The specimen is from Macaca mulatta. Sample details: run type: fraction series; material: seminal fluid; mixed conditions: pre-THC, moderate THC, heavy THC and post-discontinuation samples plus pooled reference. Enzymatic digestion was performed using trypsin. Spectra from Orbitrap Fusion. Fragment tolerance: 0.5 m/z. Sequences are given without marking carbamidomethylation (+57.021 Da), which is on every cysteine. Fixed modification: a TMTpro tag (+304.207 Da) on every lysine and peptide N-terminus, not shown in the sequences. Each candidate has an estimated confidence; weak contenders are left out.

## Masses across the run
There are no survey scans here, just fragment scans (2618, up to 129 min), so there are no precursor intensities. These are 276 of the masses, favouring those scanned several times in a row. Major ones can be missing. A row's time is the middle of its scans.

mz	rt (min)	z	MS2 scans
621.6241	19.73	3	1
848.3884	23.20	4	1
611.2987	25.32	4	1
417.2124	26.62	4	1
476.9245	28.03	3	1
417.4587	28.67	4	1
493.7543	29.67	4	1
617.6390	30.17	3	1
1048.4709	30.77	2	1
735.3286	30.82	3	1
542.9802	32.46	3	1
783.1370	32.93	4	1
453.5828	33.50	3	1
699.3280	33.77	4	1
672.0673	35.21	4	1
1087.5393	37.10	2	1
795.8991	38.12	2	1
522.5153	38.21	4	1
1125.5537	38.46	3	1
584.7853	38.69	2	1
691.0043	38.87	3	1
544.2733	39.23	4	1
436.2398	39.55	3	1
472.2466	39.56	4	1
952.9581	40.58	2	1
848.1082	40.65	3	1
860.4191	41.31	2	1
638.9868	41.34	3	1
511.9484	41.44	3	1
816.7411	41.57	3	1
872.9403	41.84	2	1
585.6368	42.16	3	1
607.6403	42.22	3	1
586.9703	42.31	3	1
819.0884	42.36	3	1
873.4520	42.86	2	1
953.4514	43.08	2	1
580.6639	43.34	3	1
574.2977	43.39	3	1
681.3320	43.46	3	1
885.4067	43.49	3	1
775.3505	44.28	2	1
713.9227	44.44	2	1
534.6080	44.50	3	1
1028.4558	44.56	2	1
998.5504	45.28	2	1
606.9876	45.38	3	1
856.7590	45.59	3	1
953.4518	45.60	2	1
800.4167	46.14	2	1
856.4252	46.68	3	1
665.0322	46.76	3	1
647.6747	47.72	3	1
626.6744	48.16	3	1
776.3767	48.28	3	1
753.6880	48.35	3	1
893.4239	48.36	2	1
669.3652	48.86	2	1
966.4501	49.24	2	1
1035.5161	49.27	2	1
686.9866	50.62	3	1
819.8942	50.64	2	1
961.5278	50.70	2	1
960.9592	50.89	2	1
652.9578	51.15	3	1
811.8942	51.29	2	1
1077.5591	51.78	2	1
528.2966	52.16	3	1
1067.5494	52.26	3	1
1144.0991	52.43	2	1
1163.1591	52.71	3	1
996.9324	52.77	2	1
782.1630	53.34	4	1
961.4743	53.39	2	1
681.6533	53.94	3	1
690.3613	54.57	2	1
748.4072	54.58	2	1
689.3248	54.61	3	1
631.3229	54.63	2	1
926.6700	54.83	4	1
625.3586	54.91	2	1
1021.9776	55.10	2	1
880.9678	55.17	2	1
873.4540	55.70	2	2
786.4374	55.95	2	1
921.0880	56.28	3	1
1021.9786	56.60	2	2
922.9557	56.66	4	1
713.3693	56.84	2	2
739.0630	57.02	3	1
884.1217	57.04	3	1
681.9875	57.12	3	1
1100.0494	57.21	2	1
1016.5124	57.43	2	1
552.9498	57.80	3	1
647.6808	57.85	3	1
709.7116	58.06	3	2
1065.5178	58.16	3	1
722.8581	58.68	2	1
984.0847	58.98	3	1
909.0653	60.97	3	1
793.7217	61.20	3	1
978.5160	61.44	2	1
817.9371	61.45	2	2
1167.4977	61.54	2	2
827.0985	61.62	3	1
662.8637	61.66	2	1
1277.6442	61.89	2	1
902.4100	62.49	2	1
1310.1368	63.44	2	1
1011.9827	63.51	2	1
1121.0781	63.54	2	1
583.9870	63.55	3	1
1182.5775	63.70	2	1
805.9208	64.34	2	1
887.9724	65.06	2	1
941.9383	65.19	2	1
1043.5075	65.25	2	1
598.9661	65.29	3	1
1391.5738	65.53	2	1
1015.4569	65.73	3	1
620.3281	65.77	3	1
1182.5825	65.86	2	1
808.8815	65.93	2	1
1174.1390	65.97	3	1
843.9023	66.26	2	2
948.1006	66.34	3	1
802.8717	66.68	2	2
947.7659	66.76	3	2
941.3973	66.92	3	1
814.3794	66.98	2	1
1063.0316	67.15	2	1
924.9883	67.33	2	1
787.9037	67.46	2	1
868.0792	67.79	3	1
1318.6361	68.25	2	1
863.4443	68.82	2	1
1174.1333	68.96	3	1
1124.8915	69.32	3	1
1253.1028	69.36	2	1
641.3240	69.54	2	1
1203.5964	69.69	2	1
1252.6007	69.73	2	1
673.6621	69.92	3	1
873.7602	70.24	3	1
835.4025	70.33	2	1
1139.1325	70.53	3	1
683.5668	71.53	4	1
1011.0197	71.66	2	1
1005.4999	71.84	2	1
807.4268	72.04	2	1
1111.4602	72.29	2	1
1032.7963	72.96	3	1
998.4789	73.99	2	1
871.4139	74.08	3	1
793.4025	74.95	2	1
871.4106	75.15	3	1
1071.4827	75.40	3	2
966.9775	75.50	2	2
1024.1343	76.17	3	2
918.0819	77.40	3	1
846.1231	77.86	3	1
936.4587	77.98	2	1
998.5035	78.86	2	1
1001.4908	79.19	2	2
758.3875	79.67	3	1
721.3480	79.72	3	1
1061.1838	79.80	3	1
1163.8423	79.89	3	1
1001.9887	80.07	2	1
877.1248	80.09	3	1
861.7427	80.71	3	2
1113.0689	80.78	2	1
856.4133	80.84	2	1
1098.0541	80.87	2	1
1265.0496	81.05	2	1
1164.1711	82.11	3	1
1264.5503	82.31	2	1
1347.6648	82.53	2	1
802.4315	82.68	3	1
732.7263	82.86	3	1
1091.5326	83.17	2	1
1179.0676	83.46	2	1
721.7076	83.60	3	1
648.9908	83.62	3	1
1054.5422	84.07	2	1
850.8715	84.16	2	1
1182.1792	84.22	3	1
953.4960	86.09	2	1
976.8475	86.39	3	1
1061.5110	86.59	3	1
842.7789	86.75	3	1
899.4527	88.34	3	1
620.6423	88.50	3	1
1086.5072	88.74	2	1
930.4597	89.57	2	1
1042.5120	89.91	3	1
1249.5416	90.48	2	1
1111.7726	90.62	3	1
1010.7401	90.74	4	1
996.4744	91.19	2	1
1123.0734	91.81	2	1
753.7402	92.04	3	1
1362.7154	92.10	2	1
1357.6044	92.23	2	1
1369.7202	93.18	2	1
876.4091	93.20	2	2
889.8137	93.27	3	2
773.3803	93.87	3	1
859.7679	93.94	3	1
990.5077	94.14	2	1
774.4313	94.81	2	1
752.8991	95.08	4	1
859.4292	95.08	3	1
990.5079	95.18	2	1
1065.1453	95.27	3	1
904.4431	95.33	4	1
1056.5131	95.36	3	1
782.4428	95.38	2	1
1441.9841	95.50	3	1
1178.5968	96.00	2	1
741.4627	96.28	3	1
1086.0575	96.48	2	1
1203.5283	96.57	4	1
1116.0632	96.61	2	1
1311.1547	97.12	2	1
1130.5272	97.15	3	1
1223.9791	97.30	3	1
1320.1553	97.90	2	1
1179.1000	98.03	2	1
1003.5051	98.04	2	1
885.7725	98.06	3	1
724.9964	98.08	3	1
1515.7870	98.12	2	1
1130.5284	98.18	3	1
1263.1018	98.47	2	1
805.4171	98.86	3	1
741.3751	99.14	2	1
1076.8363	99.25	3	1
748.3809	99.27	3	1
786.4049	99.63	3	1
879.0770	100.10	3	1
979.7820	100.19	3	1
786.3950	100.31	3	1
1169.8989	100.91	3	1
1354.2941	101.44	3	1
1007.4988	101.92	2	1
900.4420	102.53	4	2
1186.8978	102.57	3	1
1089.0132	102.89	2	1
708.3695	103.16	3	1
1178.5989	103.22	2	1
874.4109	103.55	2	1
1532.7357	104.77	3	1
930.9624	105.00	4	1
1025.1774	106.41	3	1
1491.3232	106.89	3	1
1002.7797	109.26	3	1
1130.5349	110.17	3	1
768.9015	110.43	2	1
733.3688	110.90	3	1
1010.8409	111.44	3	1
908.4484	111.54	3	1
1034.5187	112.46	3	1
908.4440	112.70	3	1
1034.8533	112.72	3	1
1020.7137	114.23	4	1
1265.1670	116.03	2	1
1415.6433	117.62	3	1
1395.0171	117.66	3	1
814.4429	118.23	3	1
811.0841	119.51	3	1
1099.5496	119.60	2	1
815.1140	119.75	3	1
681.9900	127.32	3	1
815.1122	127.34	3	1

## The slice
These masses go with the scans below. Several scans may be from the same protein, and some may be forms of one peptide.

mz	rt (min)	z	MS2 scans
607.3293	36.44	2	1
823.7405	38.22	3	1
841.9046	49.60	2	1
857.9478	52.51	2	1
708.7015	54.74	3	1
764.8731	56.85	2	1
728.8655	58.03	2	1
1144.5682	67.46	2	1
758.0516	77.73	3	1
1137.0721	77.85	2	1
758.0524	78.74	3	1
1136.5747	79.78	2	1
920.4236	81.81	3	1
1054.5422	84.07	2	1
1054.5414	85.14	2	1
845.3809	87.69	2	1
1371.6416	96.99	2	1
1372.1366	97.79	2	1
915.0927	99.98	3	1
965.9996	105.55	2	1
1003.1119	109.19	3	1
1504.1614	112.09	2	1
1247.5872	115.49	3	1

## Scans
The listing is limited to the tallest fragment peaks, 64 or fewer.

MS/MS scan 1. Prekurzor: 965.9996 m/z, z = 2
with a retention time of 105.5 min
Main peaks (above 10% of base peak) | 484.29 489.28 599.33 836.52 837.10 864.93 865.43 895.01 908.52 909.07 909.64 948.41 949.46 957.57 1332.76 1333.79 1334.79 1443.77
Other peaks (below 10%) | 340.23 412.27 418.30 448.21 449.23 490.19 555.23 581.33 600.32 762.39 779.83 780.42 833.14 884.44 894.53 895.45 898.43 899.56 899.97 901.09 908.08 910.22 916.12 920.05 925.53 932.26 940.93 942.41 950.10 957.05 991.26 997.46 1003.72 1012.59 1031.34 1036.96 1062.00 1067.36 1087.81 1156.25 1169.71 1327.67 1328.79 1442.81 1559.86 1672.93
Leading candidate: LAPPLEEDYPELGSP 90%
Protein: Serpin family F member 2 (SERPINF2, F7BTD3)
Matched peaks: 1332.76 [b9], 1333.79 [b9 iso1], 489.28 [b2], 599.33 [y6], 484.29 [y5-H2O], 957.05 [p-H2O++], 1442.81 [y13], 600.32 [y6 iso1], 1327.67 [y12-H2O], 925.53 [b6], 490.19 [b2 iso1], 581.33 [y6-H2O], 1169.71 [b8], 418.30 [b1], 762.39 [y7]

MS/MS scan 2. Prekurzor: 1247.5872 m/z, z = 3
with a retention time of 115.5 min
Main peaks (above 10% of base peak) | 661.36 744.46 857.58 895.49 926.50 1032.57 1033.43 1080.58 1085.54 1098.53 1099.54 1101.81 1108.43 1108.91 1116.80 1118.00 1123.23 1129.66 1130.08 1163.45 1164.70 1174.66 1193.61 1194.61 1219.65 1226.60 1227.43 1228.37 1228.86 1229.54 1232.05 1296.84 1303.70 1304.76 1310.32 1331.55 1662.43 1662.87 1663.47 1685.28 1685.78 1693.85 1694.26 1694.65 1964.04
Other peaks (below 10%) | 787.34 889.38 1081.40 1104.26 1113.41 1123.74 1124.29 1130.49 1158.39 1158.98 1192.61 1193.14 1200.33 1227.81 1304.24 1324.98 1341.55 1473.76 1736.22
Leading candidate: SPGVVISDDEPGYDLDLFCIPN[Deamidated]HYAEDLER 85%
Protein: Hypoxanthine phosphoribosyltransferase (HPRT1, H9EQK3)
Matched peaks: 1303.70 [b10], 1032.57 [y8], 1226.60 [y10-H2O], 1662.43 [b27++], 1219.65 [y20++], 1174.66 [b9], 1964.04 [b16], 661.36 [y5], 1033.43 [y8 iso1], 1227.43 [y10-H2O iso1], 857.58 [b6], 895.49 [y7], 744.46 [b5], 1341.55 [y22++], 1192.61 [b19++]

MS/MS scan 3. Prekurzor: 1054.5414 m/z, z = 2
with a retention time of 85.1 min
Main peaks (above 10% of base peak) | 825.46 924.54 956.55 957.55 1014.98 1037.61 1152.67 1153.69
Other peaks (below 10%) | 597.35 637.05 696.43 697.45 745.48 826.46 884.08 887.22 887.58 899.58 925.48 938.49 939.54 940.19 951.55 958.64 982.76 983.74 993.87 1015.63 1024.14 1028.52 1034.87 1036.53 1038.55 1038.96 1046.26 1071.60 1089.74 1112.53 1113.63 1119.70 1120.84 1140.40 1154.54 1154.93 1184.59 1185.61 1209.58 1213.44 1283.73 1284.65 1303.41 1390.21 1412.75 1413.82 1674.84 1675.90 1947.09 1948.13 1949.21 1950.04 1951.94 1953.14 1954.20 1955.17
Leading candidate: EYVEVLDGPPGSESLGR 99%
Protein: CUB domain-containing protein (EGK_20136, F7EM39)
Matched peaks: 956.55 [y10], 1152.67 [b7], 957.55 [y10 iso1], 1153.69 [b7 iso1], 924.54 [b5], 1037.61 [b6], 825.46 [b4], 1071.60 [y11], 597.35 [b2], 696.43 [b3], 925.48 [b5 iso1], 1038.55 [b6 iso1], 1184.59 [y12], 1674.84 [y16], 1412.75 [y14], 1283.73 [y13], 826.46 [b4 iso1], 1675.90 [y16 iso1], 938.49 [y10-H2O], 1209.58 [b8], 899.58 [y9], 1413.82 [y14 iso1], 697.45 [b3 iso1], 1284.65 [y13 iso1]

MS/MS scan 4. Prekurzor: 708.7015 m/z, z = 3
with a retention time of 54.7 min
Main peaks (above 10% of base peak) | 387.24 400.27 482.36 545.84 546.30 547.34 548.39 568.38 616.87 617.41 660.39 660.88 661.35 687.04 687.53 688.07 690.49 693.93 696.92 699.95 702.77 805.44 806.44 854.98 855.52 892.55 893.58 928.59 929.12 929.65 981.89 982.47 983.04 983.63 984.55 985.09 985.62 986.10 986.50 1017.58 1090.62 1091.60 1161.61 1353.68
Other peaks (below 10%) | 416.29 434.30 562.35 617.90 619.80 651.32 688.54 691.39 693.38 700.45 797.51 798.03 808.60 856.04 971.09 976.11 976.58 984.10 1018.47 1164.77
Leading candidate: EQQDSPGDKDFLH 99%
Protein: Serpin family F member 2 (SERPINF2, F7BTD3)
Matched peaks: 985.09 [b12++], 660.39 [y9++], 805.44 [b4], 854.98 [b10++], 928.59 [b11++], 806.44 [b4 iso1], 892.55 [b5], 616.87 [y8++], 702.77 [p-H2O+++], 482.36 [y5++], 1161.61 [b8], 568.38 [y7++], 893.58 [b5 iso1], 690.49 [b3], 416.29 [y3], 434.30 [b1], 797.51 [b9++], 976.11 [b12-H2O++], 651.32 [y9-H2O++], 562.35 [b2]

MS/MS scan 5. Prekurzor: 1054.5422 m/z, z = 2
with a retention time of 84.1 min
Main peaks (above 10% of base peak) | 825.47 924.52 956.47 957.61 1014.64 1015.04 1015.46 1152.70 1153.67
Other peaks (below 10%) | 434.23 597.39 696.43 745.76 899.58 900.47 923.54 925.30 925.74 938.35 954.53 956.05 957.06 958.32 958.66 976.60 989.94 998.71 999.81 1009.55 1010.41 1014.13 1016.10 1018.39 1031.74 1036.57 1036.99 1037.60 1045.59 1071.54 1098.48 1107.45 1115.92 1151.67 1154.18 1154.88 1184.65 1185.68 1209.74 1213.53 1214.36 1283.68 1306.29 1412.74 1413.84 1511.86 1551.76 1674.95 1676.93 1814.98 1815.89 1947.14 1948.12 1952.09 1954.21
The same precursor as scan 3. The peaks in common include scan 3's b8, y9, y10, y11, y12, y13, y14 and y16.
Leading candidate: EYVEVLDGPPGSESLGR 99%
Protein: CUB domain-containing protein (EGK_20136, F7EM39)
Matched peaks: 956.47 [y10], 1152.70 [b7], 924.52 [b5], 1153.67 [b7 iso1], 825.47 [b4], 1037.60 [b6], 696.43 [b3], 1184.65 [y12], 1674.95 [y16], 1209.74 [b8], 1045.59 [p-H2O++], 1412.74 [y14], 1071.54 [y11], 1511.86 [y15], 434.23 [b1], 899.58 [y9], 1283.68 [y13], 597.39 [b2], 1009.55 [a6], 1185.68 [y12 iso1], 1413.84 [y14 iso1], 900.47 [y9 iso1], 1676.93 [b13]

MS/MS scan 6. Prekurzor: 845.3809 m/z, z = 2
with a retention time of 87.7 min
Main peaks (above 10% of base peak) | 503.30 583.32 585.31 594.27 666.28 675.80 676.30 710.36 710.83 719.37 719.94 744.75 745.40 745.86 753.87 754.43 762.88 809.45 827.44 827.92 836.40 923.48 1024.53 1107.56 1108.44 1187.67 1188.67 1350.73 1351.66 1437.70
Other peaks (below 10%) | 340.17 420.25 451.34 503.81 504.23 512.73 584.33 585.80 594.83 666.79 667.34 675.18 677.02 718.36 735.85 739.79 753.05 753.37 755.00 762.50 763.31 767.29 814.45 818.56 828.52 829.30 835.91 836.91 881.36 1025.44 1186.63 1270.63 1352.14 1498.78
Leading candidate: DYPENTYYSSF 99%
Protein: Carbonic anhydrase (CA6, F7GGG0)
Matched peaks: 1187.67 [b7], 1350.73 [b8], 583.32 [b2], 1107.56 [y9], 503.30 [y4], 1188.67 [b7 iso1], 1024.53 [b6], 836.40 [p-H2O++], 1351.66 [b8 iso1], 666.28 [y5], 1437.70 [b9], 1108.44 [y9 iso1], 809.45 [b4], 923.48 [b5], 340.17 [y3], 767.29 [y6], 584.33 [b2 iso1], 881.36 [y7], 1270.63 [y10], 1025.44 [b6 iso1], 420.25 [b1]

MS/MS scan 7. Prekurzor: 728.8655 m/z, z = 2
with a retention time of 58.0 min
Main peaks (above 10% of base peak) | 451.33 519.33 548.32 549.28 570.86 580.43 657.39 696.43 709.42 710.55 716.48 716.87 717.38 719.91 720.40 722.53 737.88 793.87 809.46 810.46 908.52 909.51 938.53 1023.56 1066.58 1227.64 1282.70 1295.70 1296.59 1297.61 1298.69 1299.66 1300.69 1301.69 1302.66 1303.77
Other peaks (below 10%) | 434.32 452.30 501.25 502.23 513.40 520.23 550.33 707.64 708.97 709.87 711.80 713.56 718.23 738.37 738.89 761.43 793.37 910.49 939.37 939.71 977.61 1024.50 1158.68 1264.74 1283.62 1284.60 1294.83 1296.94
Leading candidate: EDFLEQSER 99%
Protein: Serpin family F member 2 (SERPINF2, F7BTD3)
Matched peaks: 908.52 [y7], 549.28 [b2], 938.53 [b5], 519.33 [y4], 1282.70 [b8], 696.43 [b3], 809.46 [b4], 909.51 [y7 iso1], 1023.56 [y8], 719.91 [p-H2O++], 1066.58 [b6], 810.46 [b4 iso1], 434.32 [b1], 761.43 [y6], 550.33 [b2 iso1], 1283.62 [b8 iso1], 1024.50 [y8 iso1], 939.37 [b5 iso1], 1264.74 [b8-H2O], 501.25 [y4-H2O], 520.23 [y4 iso1]

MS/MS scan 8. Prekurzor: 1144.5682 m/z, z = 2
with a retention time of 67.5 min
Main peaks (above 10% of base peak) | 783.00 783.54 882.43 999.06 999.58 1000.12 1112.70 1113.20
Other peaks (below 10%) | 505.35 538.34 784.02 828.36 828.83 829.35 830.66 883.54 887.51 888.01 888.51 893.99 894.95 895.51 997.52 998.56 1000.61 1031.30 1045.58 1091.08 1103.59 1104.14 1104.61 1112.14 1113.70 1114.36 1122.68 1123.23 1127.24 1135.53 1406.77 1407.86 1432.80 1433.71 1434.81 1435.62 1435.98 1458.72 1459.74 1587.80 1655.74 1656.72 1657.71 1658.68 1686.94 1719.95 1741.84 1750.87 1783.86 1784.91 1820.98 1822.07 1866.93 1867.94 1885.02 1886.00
Leading candidate: VTPVENTM[Oxidation]VDQTDYSIR 99%
Protein: Ig-like domain-containing protein (LOC717432, A0A5F8A179)
Matched peaks: 882.43 [y7], 505.35 [b2], 1783.86 [y15], 1406.77 [b10], 1866.93 [y16-H2O], 538.34 [y4], 1885.02 [y16], 1784.91 [y15 iso1], 1750.87 [b13], 1458.72 [y12], 883.54 [y7 iso1], 997.52 [y8], 1045.58 [b7], 1459.74 [y12 iso1], 1587.80 [y13], 830.66 [b5], 1407.86 [b10 iso1], 1686.94 [y14]

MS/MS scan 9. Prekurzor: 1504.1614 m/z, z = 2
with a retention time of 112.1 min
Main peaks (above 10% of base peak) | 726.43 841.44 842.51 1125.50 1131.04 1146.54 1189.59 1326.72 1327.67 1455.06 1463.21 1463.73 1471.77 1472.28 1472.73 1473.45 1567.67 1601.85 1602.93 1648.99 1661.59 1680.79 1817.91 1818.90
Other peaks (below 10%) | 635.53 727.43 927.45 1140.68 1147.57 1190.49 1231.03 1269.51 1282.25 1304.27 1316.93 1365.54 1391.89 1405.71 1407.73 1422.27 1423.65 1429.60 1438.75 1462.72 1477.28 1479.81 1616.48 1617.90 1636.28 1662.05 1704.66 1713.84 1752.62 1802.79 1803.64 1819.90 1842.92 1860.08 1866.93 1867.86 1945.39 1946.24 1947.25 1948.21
Leading candidate: DSQYEM[Oxidation]DSEFEGELADDLAGFYR 90%
Protein: Aminopeptidase (ANPEP, F6VKN1)
Matched peaks: 841.44 [y7], 1818.90 [y16], 1189.59 [b7], 726.43 [y6], 842.51 [y7 iso1], 1326.72 [y12], 1140.68 [y10], 1190.49 [b7 iso1], 927.45 [b5], 1819.90 [y16 iso1], 727.43 [y6 iso1], 1867.86 [b13], 1713.84 [y15-H2O], 1405.71 [b9], 1438.75 [y13-NH3]

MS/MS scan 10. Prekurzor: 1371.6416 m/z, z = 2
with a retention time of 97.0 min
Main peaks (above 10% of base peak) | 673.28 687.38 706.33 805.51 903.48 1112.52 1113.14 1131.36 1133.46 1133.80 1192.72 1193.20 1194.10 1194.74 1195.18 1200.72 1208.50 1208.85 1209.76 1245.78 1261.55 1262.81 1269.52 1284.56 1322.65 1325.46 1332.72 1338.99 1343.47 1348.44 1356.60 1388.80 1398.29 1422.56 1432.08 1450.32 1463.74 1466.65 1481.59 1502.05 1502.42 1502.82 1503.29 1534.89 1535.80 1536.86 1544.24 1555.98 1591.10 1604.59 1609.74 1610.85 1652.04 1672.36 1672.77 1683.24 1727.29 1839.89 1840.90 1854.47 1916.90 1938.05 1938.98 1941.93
Leading candidate: DNGDVCQDCIQMVTDIQTAVR 90%
Protein: Prosaposin (EGK_19750, G7N278)
Matched peaks: 903.48 [y8], 1208.50 [b8], 1535.80 [y13 iso1], 706.33 [b4], 1481.59 [b10], 1534.89 [y13], 1261.55 [y11], 687.38 [y6], 1609.74 [b11], 805.51 [b5], 1938.05 [y16], 1133.46 [y10], 1938.98 [y16 iso1], 1839.89 [b13], 1610.85 [b11 iso1]

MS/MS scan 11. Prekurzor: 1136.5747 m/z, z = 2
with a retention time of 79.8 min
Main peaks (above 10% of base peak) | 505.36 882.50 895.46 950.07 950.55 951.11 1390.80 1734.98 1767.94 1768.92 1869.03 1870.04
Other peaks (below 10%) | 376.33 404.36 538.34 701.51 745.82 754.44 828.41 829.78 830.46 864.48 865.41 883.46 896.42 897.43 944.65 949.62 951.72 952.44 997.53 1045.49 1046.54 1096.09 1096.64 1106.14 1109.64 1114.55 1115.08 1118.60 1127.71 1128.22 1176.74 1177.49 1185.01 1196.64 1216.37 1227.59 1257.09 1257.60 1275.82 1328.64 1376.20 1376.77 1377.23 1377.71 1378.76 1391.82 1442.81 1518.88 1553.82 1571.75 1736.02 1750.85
Relative to scan 8, the neutral mass is about 15.99 Da lighter. Shared peaks include scan 8's b2, b5, y4, y7 and y8. Shifted by that mass: that scan's b10 to 1390.80, b13 to 1734.98, y12 to 1442.81, y13 to 1571.75, y15 to 1767.94.
Leading candidate: VTPVENTMVDQTDYSIR 99%
Protein: Ig-like domain-containing protein (LOC717432, A0A5F8A179)
Matched peaks: 1767.94 [y15], 1869.03 [y16], 882.50 [y7], 1390.80 [b10], 1768.92 [y15 iso1], 1734.98 [b13], 1870.04 [y16 iso1], 505.36 [b2], 538.34 [y4], 1442.81 [y12], 1275.82 [b9], 997.53 [y8], 830.46 [b5], 1571.75 [y13], 404.36 [b1], 1736.02 [b13 iso1], 883.46 [y7 iso1], 1096.64 [y9], 1391.82 [b10 iso1], 1227.59 [y10], 1176.74 [b8], 1328.64 [y11], 701.51 [b4], 944.65 [b6], 1127.71 [p-H2O++], 1518.88 [b11], 754.44 [y6], 864.48 [y7-H2O], 376.33 [a1], 1553.82 [y13-H2O], 1750.85 [y15-NH3]

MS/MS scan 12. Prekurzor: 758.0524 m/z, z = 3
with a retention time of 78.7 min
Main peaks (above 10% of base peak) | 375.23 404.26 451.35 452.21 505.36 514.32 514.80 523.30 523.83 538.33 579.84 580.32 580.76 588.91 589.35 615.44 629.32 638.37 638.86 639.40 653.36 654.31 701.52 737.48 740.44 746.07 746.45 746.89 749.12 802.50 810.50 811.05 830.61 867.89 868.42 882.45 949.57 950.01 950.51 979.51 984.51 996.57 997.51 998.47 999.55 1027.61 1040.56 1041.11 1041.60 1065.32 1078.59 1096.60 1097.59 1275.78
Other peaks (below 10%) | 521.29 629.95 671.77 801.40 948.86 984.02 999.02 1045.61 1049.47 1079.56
The same neutral mass as scan 11, at another charge. Shared peaks include scan 11's b2, b4, b5, b9, y4, y7, y8 and y9.
Leading candidate: VTPVENTMVDQTDYSIR 99%
Protein: Ig-like domain-containing protein (LOC717432, A0A5F8A179)
Matched peaks: 997.51 [y8], 579.84 [b8-H2O++], 638.37 [b9++], 588.91 [b8++], 949.57 [b14++], 1096.60 [y9], 998.47 [y8 iso1], 375.23 [y3], 538.33 [y4], 810.50 [b12++], 653.36 [y5], 1040.56 [b16-H2O++], 701.52 [b4], 1097.59 [y9 iso1], 1027.61 [b7-H2O], 979.51 [y8-H2O], 505.36 [b2], 1275.78 [b9], 882.45 [y7], 830.61 [b5], 867.89 [b13++], 404.26 [b1], 1078.59 [y9-H2O], 802.50 [a5], 654.31 [y5 iso1], 521.29 [y4-NH3], 1079.56 [y9-H2O iso1], 1049.47 [b16++], 984.02 [b15-H2O++], 1045.61 [b7]

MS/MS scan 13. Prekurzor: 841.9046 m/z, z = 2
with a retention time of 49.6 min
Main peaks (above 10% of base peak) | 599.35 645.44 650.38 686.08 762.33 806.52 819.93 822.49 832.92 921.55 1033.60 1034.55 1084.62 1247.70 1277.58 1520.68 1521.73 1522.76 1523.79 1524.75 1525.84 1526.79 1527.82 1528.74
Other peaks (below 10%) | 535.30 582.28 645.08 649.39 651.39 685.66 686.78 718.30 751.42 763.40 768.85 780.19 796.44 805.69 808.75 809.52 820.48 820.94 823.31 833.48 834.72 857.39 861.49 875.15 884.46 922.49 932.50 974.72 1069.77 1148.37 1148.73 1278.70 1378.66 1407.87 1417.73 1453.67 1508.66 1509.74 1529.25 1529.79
Leading candidate: TEDTAVYYCTR 99%
Protein: IGHV3-16*01 (IGHV3-16, A0AA48P8I4)
Matched peaks: 1033.60 [y8], 650.38 [b3], 921.55 [b6], 1034.55 [y8 iso1], 1277.58 [y10], 762.33 [y5], 832.92 [p-H2O++], 599.35 [y4], 1084.62 [b7], 822.49 [b5], 1247.70 [b8], 932.50 [y7], 751.42 [b4], 1508.66 [b10], 651.39 [b3 iso1], 763.40 [y5 iso1], 861.49 [y6], 582.28 [y4-NH3], 922.49 [b6 iso1], 823.31 [b5 iso1], 1278.70 [y10 iso1], 1509.74 [b10 iso1], 535.30 [b2]

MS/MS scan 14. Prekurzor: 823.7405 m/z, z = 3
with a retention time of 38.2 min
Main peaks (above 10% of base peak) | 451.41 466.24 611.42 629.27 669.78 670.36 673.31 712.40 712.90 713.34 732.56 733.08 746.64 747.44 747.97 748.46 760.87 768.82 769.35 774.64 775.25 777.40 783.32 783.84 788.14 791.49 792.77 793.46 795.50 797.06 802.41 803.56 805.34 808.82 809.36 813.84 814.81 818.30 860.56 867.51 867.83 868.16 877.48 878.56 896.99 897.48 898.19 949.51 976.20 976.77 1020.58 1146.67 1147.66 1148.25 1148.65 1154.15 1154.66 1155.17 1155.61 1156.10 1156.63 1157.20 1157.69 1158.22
Leading candidate: QNTETAAQCNAVEHCK 90%
Protein: Prosaposin (EGK_19750, G7N278)
Matched peaks: 611.42 [y2], 748.46 [y3], 1020.58 [b7], 877.48 [y4], 1148.65 [b8], 949.51 [b6], 451.41 [y1], 760.87 [y10++], 777.40 [b4], 860.56 [b5-H2O or y4-NH3]

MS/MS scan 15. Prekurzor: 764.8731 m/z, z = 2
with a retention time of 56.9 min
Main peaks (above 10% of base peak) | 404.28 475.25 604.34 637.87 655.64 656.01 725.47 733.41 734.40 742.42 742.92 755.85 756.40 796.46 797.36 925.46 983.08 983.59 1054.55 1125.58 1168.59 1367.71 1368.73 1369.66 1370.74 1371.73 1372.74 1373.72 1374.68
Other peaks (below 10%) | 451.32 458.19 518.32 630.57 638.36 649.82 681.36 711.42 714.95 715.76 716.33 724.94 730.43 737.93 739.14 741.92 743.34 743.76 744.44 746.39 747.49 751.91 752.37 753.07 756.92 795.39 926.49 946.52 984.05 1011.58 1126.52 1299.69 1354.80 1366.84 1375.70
Leading candidate: VNYDEENWR 99%
Protein: Aminopeptidase (ANPEP, F6VKN1)
Matched peaks: 733.41 [y5], 796.46 [b4], 1125.58 [y8], 604.34 [y4], 1054.55 [b6], 925.46 [b5], 734.40 [y5 iso1], 475.25 [y3], 404.28 [b1], 755.85 [p-H2O++], 1168.59 [b7], 797.36 [b4 iso1], 1126.52 [y8 iso1], 1011.58 [y7], 926.49 [b5 iso1], 1354.80 [b8], 716.33 [y5-NH3], 518.32 [b2], 681.36 [b3], 458.19 [y3-NH3]

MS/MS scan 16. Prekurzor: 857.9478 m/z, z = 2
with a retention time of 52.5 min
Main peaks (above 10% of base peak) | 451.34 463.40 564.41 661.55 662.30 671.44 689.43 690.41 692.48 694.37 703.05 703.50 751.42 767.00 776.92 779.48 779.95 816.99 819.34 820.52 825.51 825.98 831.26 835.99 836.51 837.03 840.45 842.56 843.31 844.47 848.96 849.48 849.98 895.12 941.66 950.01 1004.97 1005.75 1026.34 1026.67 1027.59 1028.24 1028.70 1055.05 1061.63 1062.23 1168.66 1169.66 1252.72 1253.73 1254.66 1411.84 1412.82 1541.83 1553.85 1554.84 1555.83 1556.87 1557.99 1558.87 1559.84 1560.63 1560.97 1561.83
Leading candidate: GTPEPGPLSAAEER 90%
Protein: Aspartyl aminopeptidase (DNPEP, A0A5F7ZEN1)
Matched peaks: 1026.67 [y10], 689.43 [b4], 1027.59 [y10 iso1], 1252.72 [y12], 463.40 [b2], 690.41 [b4 iso1], 848.96 [p-H2O++], 1411.84 [b12], 1412.82 [b12 iso1], 662.30 [y6], 825.51 [b6-H2O], 661.55 [a4], 671.44 [b4-H2O]

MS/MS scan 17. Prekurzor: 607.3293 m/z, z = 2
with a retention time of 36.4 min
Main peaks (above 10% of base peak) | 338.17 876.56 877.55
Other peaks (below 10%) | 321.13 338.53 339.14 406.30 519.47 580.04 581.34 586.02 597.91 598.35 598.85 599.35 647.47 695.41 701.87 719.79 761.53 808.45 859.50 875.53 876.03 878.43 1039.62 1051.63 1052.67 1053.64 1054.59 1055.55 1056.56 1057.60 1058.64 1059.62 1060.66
Leading candidate: TIQNDYR 99%
Protein: Carbonic anhydrase (CA6, F7GGG0)
Matched peaks: 876.56 [b5], 338.17 [y2], 877.55 [b5 iso1], 598.35 [p-H2O++], 321.13 [y2-NH3], 647.47 [b3], 1039.62 [b6], 761.53 [b4]

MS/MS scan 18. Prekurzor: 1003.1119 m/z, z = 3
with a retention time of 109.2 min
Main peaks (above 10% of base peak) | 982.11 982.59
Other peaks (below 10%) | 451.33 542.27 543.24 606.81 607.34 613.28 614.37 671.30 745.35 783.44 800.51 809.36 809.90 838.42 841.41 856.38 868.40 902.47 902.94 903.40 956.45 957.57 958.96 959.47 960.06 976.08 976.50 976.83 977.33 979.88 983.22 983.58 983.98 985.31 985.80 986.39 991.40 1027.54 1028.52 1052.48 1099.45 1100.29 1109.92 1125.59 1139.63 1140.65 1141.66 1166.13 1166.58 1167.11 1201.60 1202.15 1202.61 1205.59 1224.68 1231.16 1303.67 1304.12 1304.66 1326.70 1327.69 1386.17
Leading candidate: DSQYEM[Oxidation]DSEFEGELADDLAGFYR 90%
Protein: Aminopeptidase (ANPEP, F6VKN1)
Matched peaks: 982.11 [b14-H2O++], 1027.54 [y9], 956.45 [y8], 542.27 [y4], 1140.65 [y10], 1028.52 [y9 iso1], 1326.70 [y12], 613.28 [y5], 1327.69 [y12 iso1], 957.57 [y8 iso1], 543.24 [y4 iso1], 607.34 [a3]

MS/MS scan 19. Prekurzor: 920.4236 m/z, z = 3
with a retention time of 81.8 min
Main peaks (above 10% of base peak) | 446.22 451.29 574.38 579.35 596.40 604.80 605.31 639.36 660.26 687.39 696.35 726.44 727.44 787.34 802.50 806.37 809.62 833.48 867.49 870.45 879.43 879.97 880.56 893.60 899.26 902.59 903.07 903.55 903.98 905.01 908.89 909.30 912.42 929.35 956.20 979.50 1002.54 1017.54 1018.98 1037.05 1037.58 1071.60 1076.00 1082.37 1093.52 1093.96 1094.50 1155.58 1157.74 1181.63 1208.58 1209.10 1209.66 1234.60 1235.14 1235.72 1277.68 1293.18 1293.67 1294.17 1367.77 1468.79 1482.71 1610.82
Leading candidate: DN[Deamidated]GDVCQDCIQM[Oxidation]VTDIQTAVR 90%
Protein: Prosaposin (EGK_19750, G7N278)
Matched peaks: 879.43 [b12++], 1293.18 [b20++], 574.38 [y5], 903.55 [y8], 1037.05 [b15++], 1093.52 [b16++], 806.37 [b5], 1234.60 [b19-H2O++], 1157.74 [b17++], 802.50 [y7], 446.22 [y4], 687.39 [y6], 696.35 [y12++], 1482.71 [b10], 1277.68 [y11], 833.48 [y14++], 979.50 [b14++], 1610.82 [b11], 1002.54 [y9], 605.31 [b8++], 870.45 [b12-H2O++], 639.36 [y11++]

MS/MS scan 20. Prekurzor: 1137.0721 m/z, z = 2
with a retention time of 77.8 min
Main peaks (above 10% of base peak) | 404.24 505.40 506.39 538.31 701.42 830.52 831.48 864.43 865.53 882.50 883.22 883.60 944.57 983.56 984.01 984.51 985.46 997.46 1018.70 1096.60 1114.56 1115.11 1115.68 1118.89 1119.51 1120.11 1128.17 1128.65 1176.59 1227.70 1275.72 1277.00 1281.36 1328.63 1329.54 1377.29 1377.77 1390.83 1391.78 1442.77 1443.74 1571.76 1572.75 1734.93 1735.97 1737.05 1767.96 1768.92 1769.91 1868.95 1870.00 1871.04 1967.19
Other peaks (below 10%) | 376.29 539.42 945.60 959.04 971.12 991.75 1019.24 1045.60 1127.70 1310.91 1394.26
Leading candidate: VTPVENTMVDQTDYSIR at M+1 99%
Protein: Ig-like domain-containing protein (LOC717432, A0A5F8A179)
Matched peaks: 1768.92 [y15 iso1], 1870.00 [a14], 1767.96 [y15], 1390.83 [b10], 882.50 [y7], 538.31 [y4], 1734.93 [b13], 1868.95 [y16], 1391.78 [b10 iso1], 505.40 [b2], 1735.97 [b13 iso1], 1571.76 [y13], 830.52 [b5], 1443.74 [y12 iso1], 1442.77 [y12], 701.42 [b4], 404.24 [b1], 1572.75 [y13 iso1], 1328.63 [y11], 997.46 [y8], 1096.60 [y9], 1275.72 [b9], 1227.70 [y10], 865.53 [y7-NH3], 1176.59 [b8], 944.57 [b6], 506.39 [b2 iso1], 831.48 [b5 iso1], 1329.54 [y11 iso1], 864.43 [y7-H2O], 376.29 [a1], 539.42 [y4 iso1], 1045.60 [b7], 1127.70 [p-H2O++]

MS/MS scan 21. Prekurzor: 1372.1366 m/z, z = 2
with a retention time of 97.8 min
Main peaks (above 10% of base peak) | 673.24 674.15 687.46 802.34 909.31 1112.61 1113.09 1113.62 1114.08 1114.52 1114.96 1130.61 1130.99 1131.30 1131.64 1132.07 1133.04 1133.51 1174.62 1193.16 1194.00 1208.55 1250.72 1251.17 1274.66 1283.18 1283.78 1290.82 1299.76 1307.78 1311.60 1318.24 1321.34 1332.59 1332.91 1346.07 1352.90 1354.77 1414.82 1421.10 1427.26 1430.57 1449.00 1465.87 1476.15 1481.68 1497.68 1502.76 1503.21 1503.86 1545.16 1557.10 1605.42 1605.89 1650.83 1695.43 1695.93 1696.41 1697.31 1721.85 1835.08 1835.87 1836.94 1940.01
Against scan 10, this peptide measures about 0.99 Da heavier. Recurring here: scan 10's b8, b10, y6 and y10.
Leading candidate: DNGDVCQDCIQ[Deamidated]MVTDIQTAVR 60%; DNGDVCQDCIQMVTDIQTAVR at M+1 10%
Either deamidation, or the instrument picked a heavier isotope.
Protein: Prosaposin (EGK_19750, G7N278), if the peptide is right
Matched peaks under the best match: 1133.51 [y10], 687.46 [y6], 802.34 [y7], 1208.55 [b8], 1650.83 [y14], 1481.68 [b10]

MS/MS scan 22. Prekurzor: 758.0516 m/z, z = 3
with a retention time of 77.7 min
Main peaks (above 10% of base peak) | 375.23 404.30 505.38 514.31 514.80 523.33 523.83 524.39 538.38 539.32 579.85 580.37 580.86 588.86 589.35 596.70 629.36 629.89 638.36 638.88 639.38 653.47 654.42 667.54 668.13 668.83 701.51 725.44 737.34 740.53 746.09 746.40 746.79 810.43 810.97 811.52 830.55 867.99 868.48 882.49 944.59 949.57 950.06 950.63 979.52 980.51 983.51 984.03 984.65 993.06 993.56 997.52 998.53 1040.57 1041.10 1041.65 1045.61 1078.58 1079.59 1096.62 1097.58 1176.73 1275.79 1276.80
The same neutral mass as scan 11, at another charge, but 2 min earlier. Shared peaks include that scan's b5, b6, b8, b9, y4, y7, y8 and y9.
Leading candidate: VTPVENTMVDQTDYSIR 99%
Protein: Ig-like domain-containing protein (LOC717432, A0A5F8A179)
Matched peaks: 579.85 [b8-H2O++], 638.36 [b9++], 997.52 [y8], 1096.62 [y9], 538.38 [y4], 588.86 [b8++], 949.57 [b14++], 653.47 [y5], 375.23 [y3], 810.43 [b12++], 998.53 [y8 iso1], 1097.58 [y9 iso1], 979.52 [y8-H2O], 1040.57 [b16-H2O++], 984.03 [b15-H2O++], 830.55 [b5], 701.51 [b4], 505.38 [b2], 867.99 [b13++], 1078.58 [y9-H2O], 1275.79 [b9], 980.51 [y8-H2O iso1], 1176.73 [b8], 882.49 [y7], 944.59 [b6], 404.30 [b1], 993.06 [b15++], 539.32 [y4 iso1], 654.42 [y5 iso1], 1276.80 [b9 iso1], 1079.59 [y9-H2O iso1], 1045.61 [b7]

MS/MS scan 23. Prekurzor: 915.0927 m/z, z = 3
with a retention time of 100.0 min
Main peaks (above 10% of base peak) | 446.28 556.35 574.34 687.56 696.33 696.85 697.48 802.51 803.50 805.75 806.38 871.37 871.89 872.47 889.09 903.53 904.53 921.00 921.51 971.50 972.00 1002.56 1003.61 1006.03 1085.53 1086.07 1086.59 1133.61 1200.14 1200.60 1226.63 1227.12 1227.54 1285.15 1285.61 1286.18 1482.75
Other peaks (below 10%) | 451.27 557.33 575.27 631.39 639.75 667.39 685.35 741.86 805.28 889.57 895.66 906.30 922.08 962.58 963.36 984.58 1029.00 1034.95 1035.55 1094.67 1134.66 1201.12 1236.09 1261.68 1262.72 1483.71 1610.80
Relative to scan 10, the neutral mass is about 0.99 Da heavier. Recurring here: scan 10's y6, y8, y10 and y11.
Leading candidate: DN[Deamidated]GDVCQDCIQMVTDIQTAVR 90%
Protein: Prosaposin (EGK_19750, G7N278)
Matched peaks: 871.37 [b12++], 903.53 [y8], 1285.15 [b20++], 806.38 [b5], 574.34 [y5], 802.51 [y7], 1226.63 [b19-H2O++], 921.00 [b13++], 1085.53 [b16++], 1002.56 [y9], 971.50 [b14++], 1482.75 [b10], 904.53 [y8 iso1], 1133.61 [y10], 446.28 [y4], 1200.14 [b18++], 687.56 [y6], 805.75 [b11++], 803.50 [y7 iso1], 1003.61 [y9 iso1], 556.35 [y5-H2O], 962.58 [b14-H2O++], 1261.68 [y11], 1262.72 [y11 iso1], 1134.66 [y10 iso1], 631.39 [y11++], 984.58 [y9-H2O], 1610.80 [b11], 685.35 [b9++], 1029.00 [b15++], 1094.67 [b7], 1483.71 [b10 iso1], 741.86 [b10++], 889.57 [y15++]

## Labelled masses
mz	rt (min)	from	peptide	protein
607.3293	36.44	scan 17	TIQNDYR	CA6
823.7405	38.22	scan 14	QNTETAAQCNAVEHCK	Prosaposin (G7N278)
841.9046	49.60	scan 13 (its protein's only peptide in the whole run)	TEDTAVYYCTR	IGHV3-16 (rests on one peptide)
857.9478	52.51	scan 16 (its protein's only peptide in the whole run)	GTPEPGPLSAAEER	DNPEP (rests on one peptide)
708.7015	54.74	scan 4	EQQDSPGDKDFLH	SERPINF2
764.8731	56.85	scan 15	VNYDEENWR	ANPEP
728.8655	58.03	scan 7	EDFLEQSER	SERPINF2
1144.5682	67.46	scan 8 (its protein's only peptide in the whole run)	VTPVENTM[Oxidation]VDQTDYSIR	Ig-like domain-containing protein (A0A5F8A179) (rests on one peptide)
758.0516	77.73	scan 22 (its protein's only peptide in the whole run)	VTPVENTMVDQTDYSIR	Ig-like domain-containing protein (A0A5F8A179) (rests on one peptide)
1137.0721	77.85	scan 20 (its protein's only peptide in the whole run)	VTPVENTMVDQTDYSIR at M+1	Ig-like domain-containing protein (A0A5F8A179) (rests on one peptide)
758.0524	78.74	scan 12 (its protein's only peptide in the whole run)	VTPVENTMVDQTDYSIR	Ig-like domain-containing protein (A0A5F8A179) (rests on one peptide)
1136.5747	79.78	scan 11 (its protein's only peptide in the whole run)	VTPVENTMVDQTDYSIR	Ig-like domain-containing protein (A0A5F8A179) (rests on one peptide)
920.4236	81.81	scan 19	DN[Deamidated]GDVCQDCIQM[Oxidation]VTDIQTAVR	Prosaposin (G7N278)
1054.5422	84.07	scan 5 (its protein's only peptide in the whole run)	EYVEVLDGPPGSESLGR	CUB domain-containing protein (F7EM39) (rests on one peptide)
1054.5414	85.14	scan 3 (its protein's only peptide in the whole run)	EYVEVLDGPPGSESLGR	CUB domain-containing protein (F7EM39) (rests on one peptide)
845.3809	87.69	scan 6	DYPENTYYSSF	CA6
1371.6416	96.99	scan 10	DNGDVCQDCIQMVTDIQTAVR	Prosaposin (G7N278)
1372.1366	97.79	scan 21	DNGDVCQDCIQ[Deamidated]MVTDIQTAVR (uncertain)	Prosaposin (G7N278), if the peptide is right
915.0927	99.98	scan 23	DN[Deamidated]GDVCQDCIQMVTDIQTAVR	Prosaposin (G7N278)
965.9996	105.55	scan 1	LAPPLEEDYPELGSP	SERPINF2
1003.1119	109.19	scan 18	DSQYEM[Oxidation]DSEFEGELADDLAGFYR	ANPEP
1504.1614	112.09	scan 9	DSQYEM[Oxidation]DSEFEGELADDLAGFYR	ANPEP
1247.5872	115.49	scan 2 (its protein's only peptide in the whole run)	SPGVVISDDEPGYDLDLFCIPN[Deamidated]HYAEDLER	HPRT1 (rests on one peptide)

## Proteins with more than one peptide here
- Scans 1, 4 and 7: 3 peptides of Serpin family F member 2 (SERPINF2, F7BTD3). These scans cover residues 279-287, 549-561 and 579-593 of its 594 residues.
- Scans 6 and 17: 2 peptides of Carbonic anhydrase (CA6, F7GGG0). These scans cover residues 174-184 and 262-268 of its 336 residues.
- Scans 9, 15 and 18: 2 peptides of Aminopeptidase (ANPEP, F6VKN1). These scans cover residues 174-196 and 631-639 of its 966 residues.
- Scans 10, 14, 19 and 23: 2 peptides of Prosaposin (EGK_19750, G7N278). These scans cover residues 193-213 and 504-519 of its 562 residues. Scan 21 may belong here too.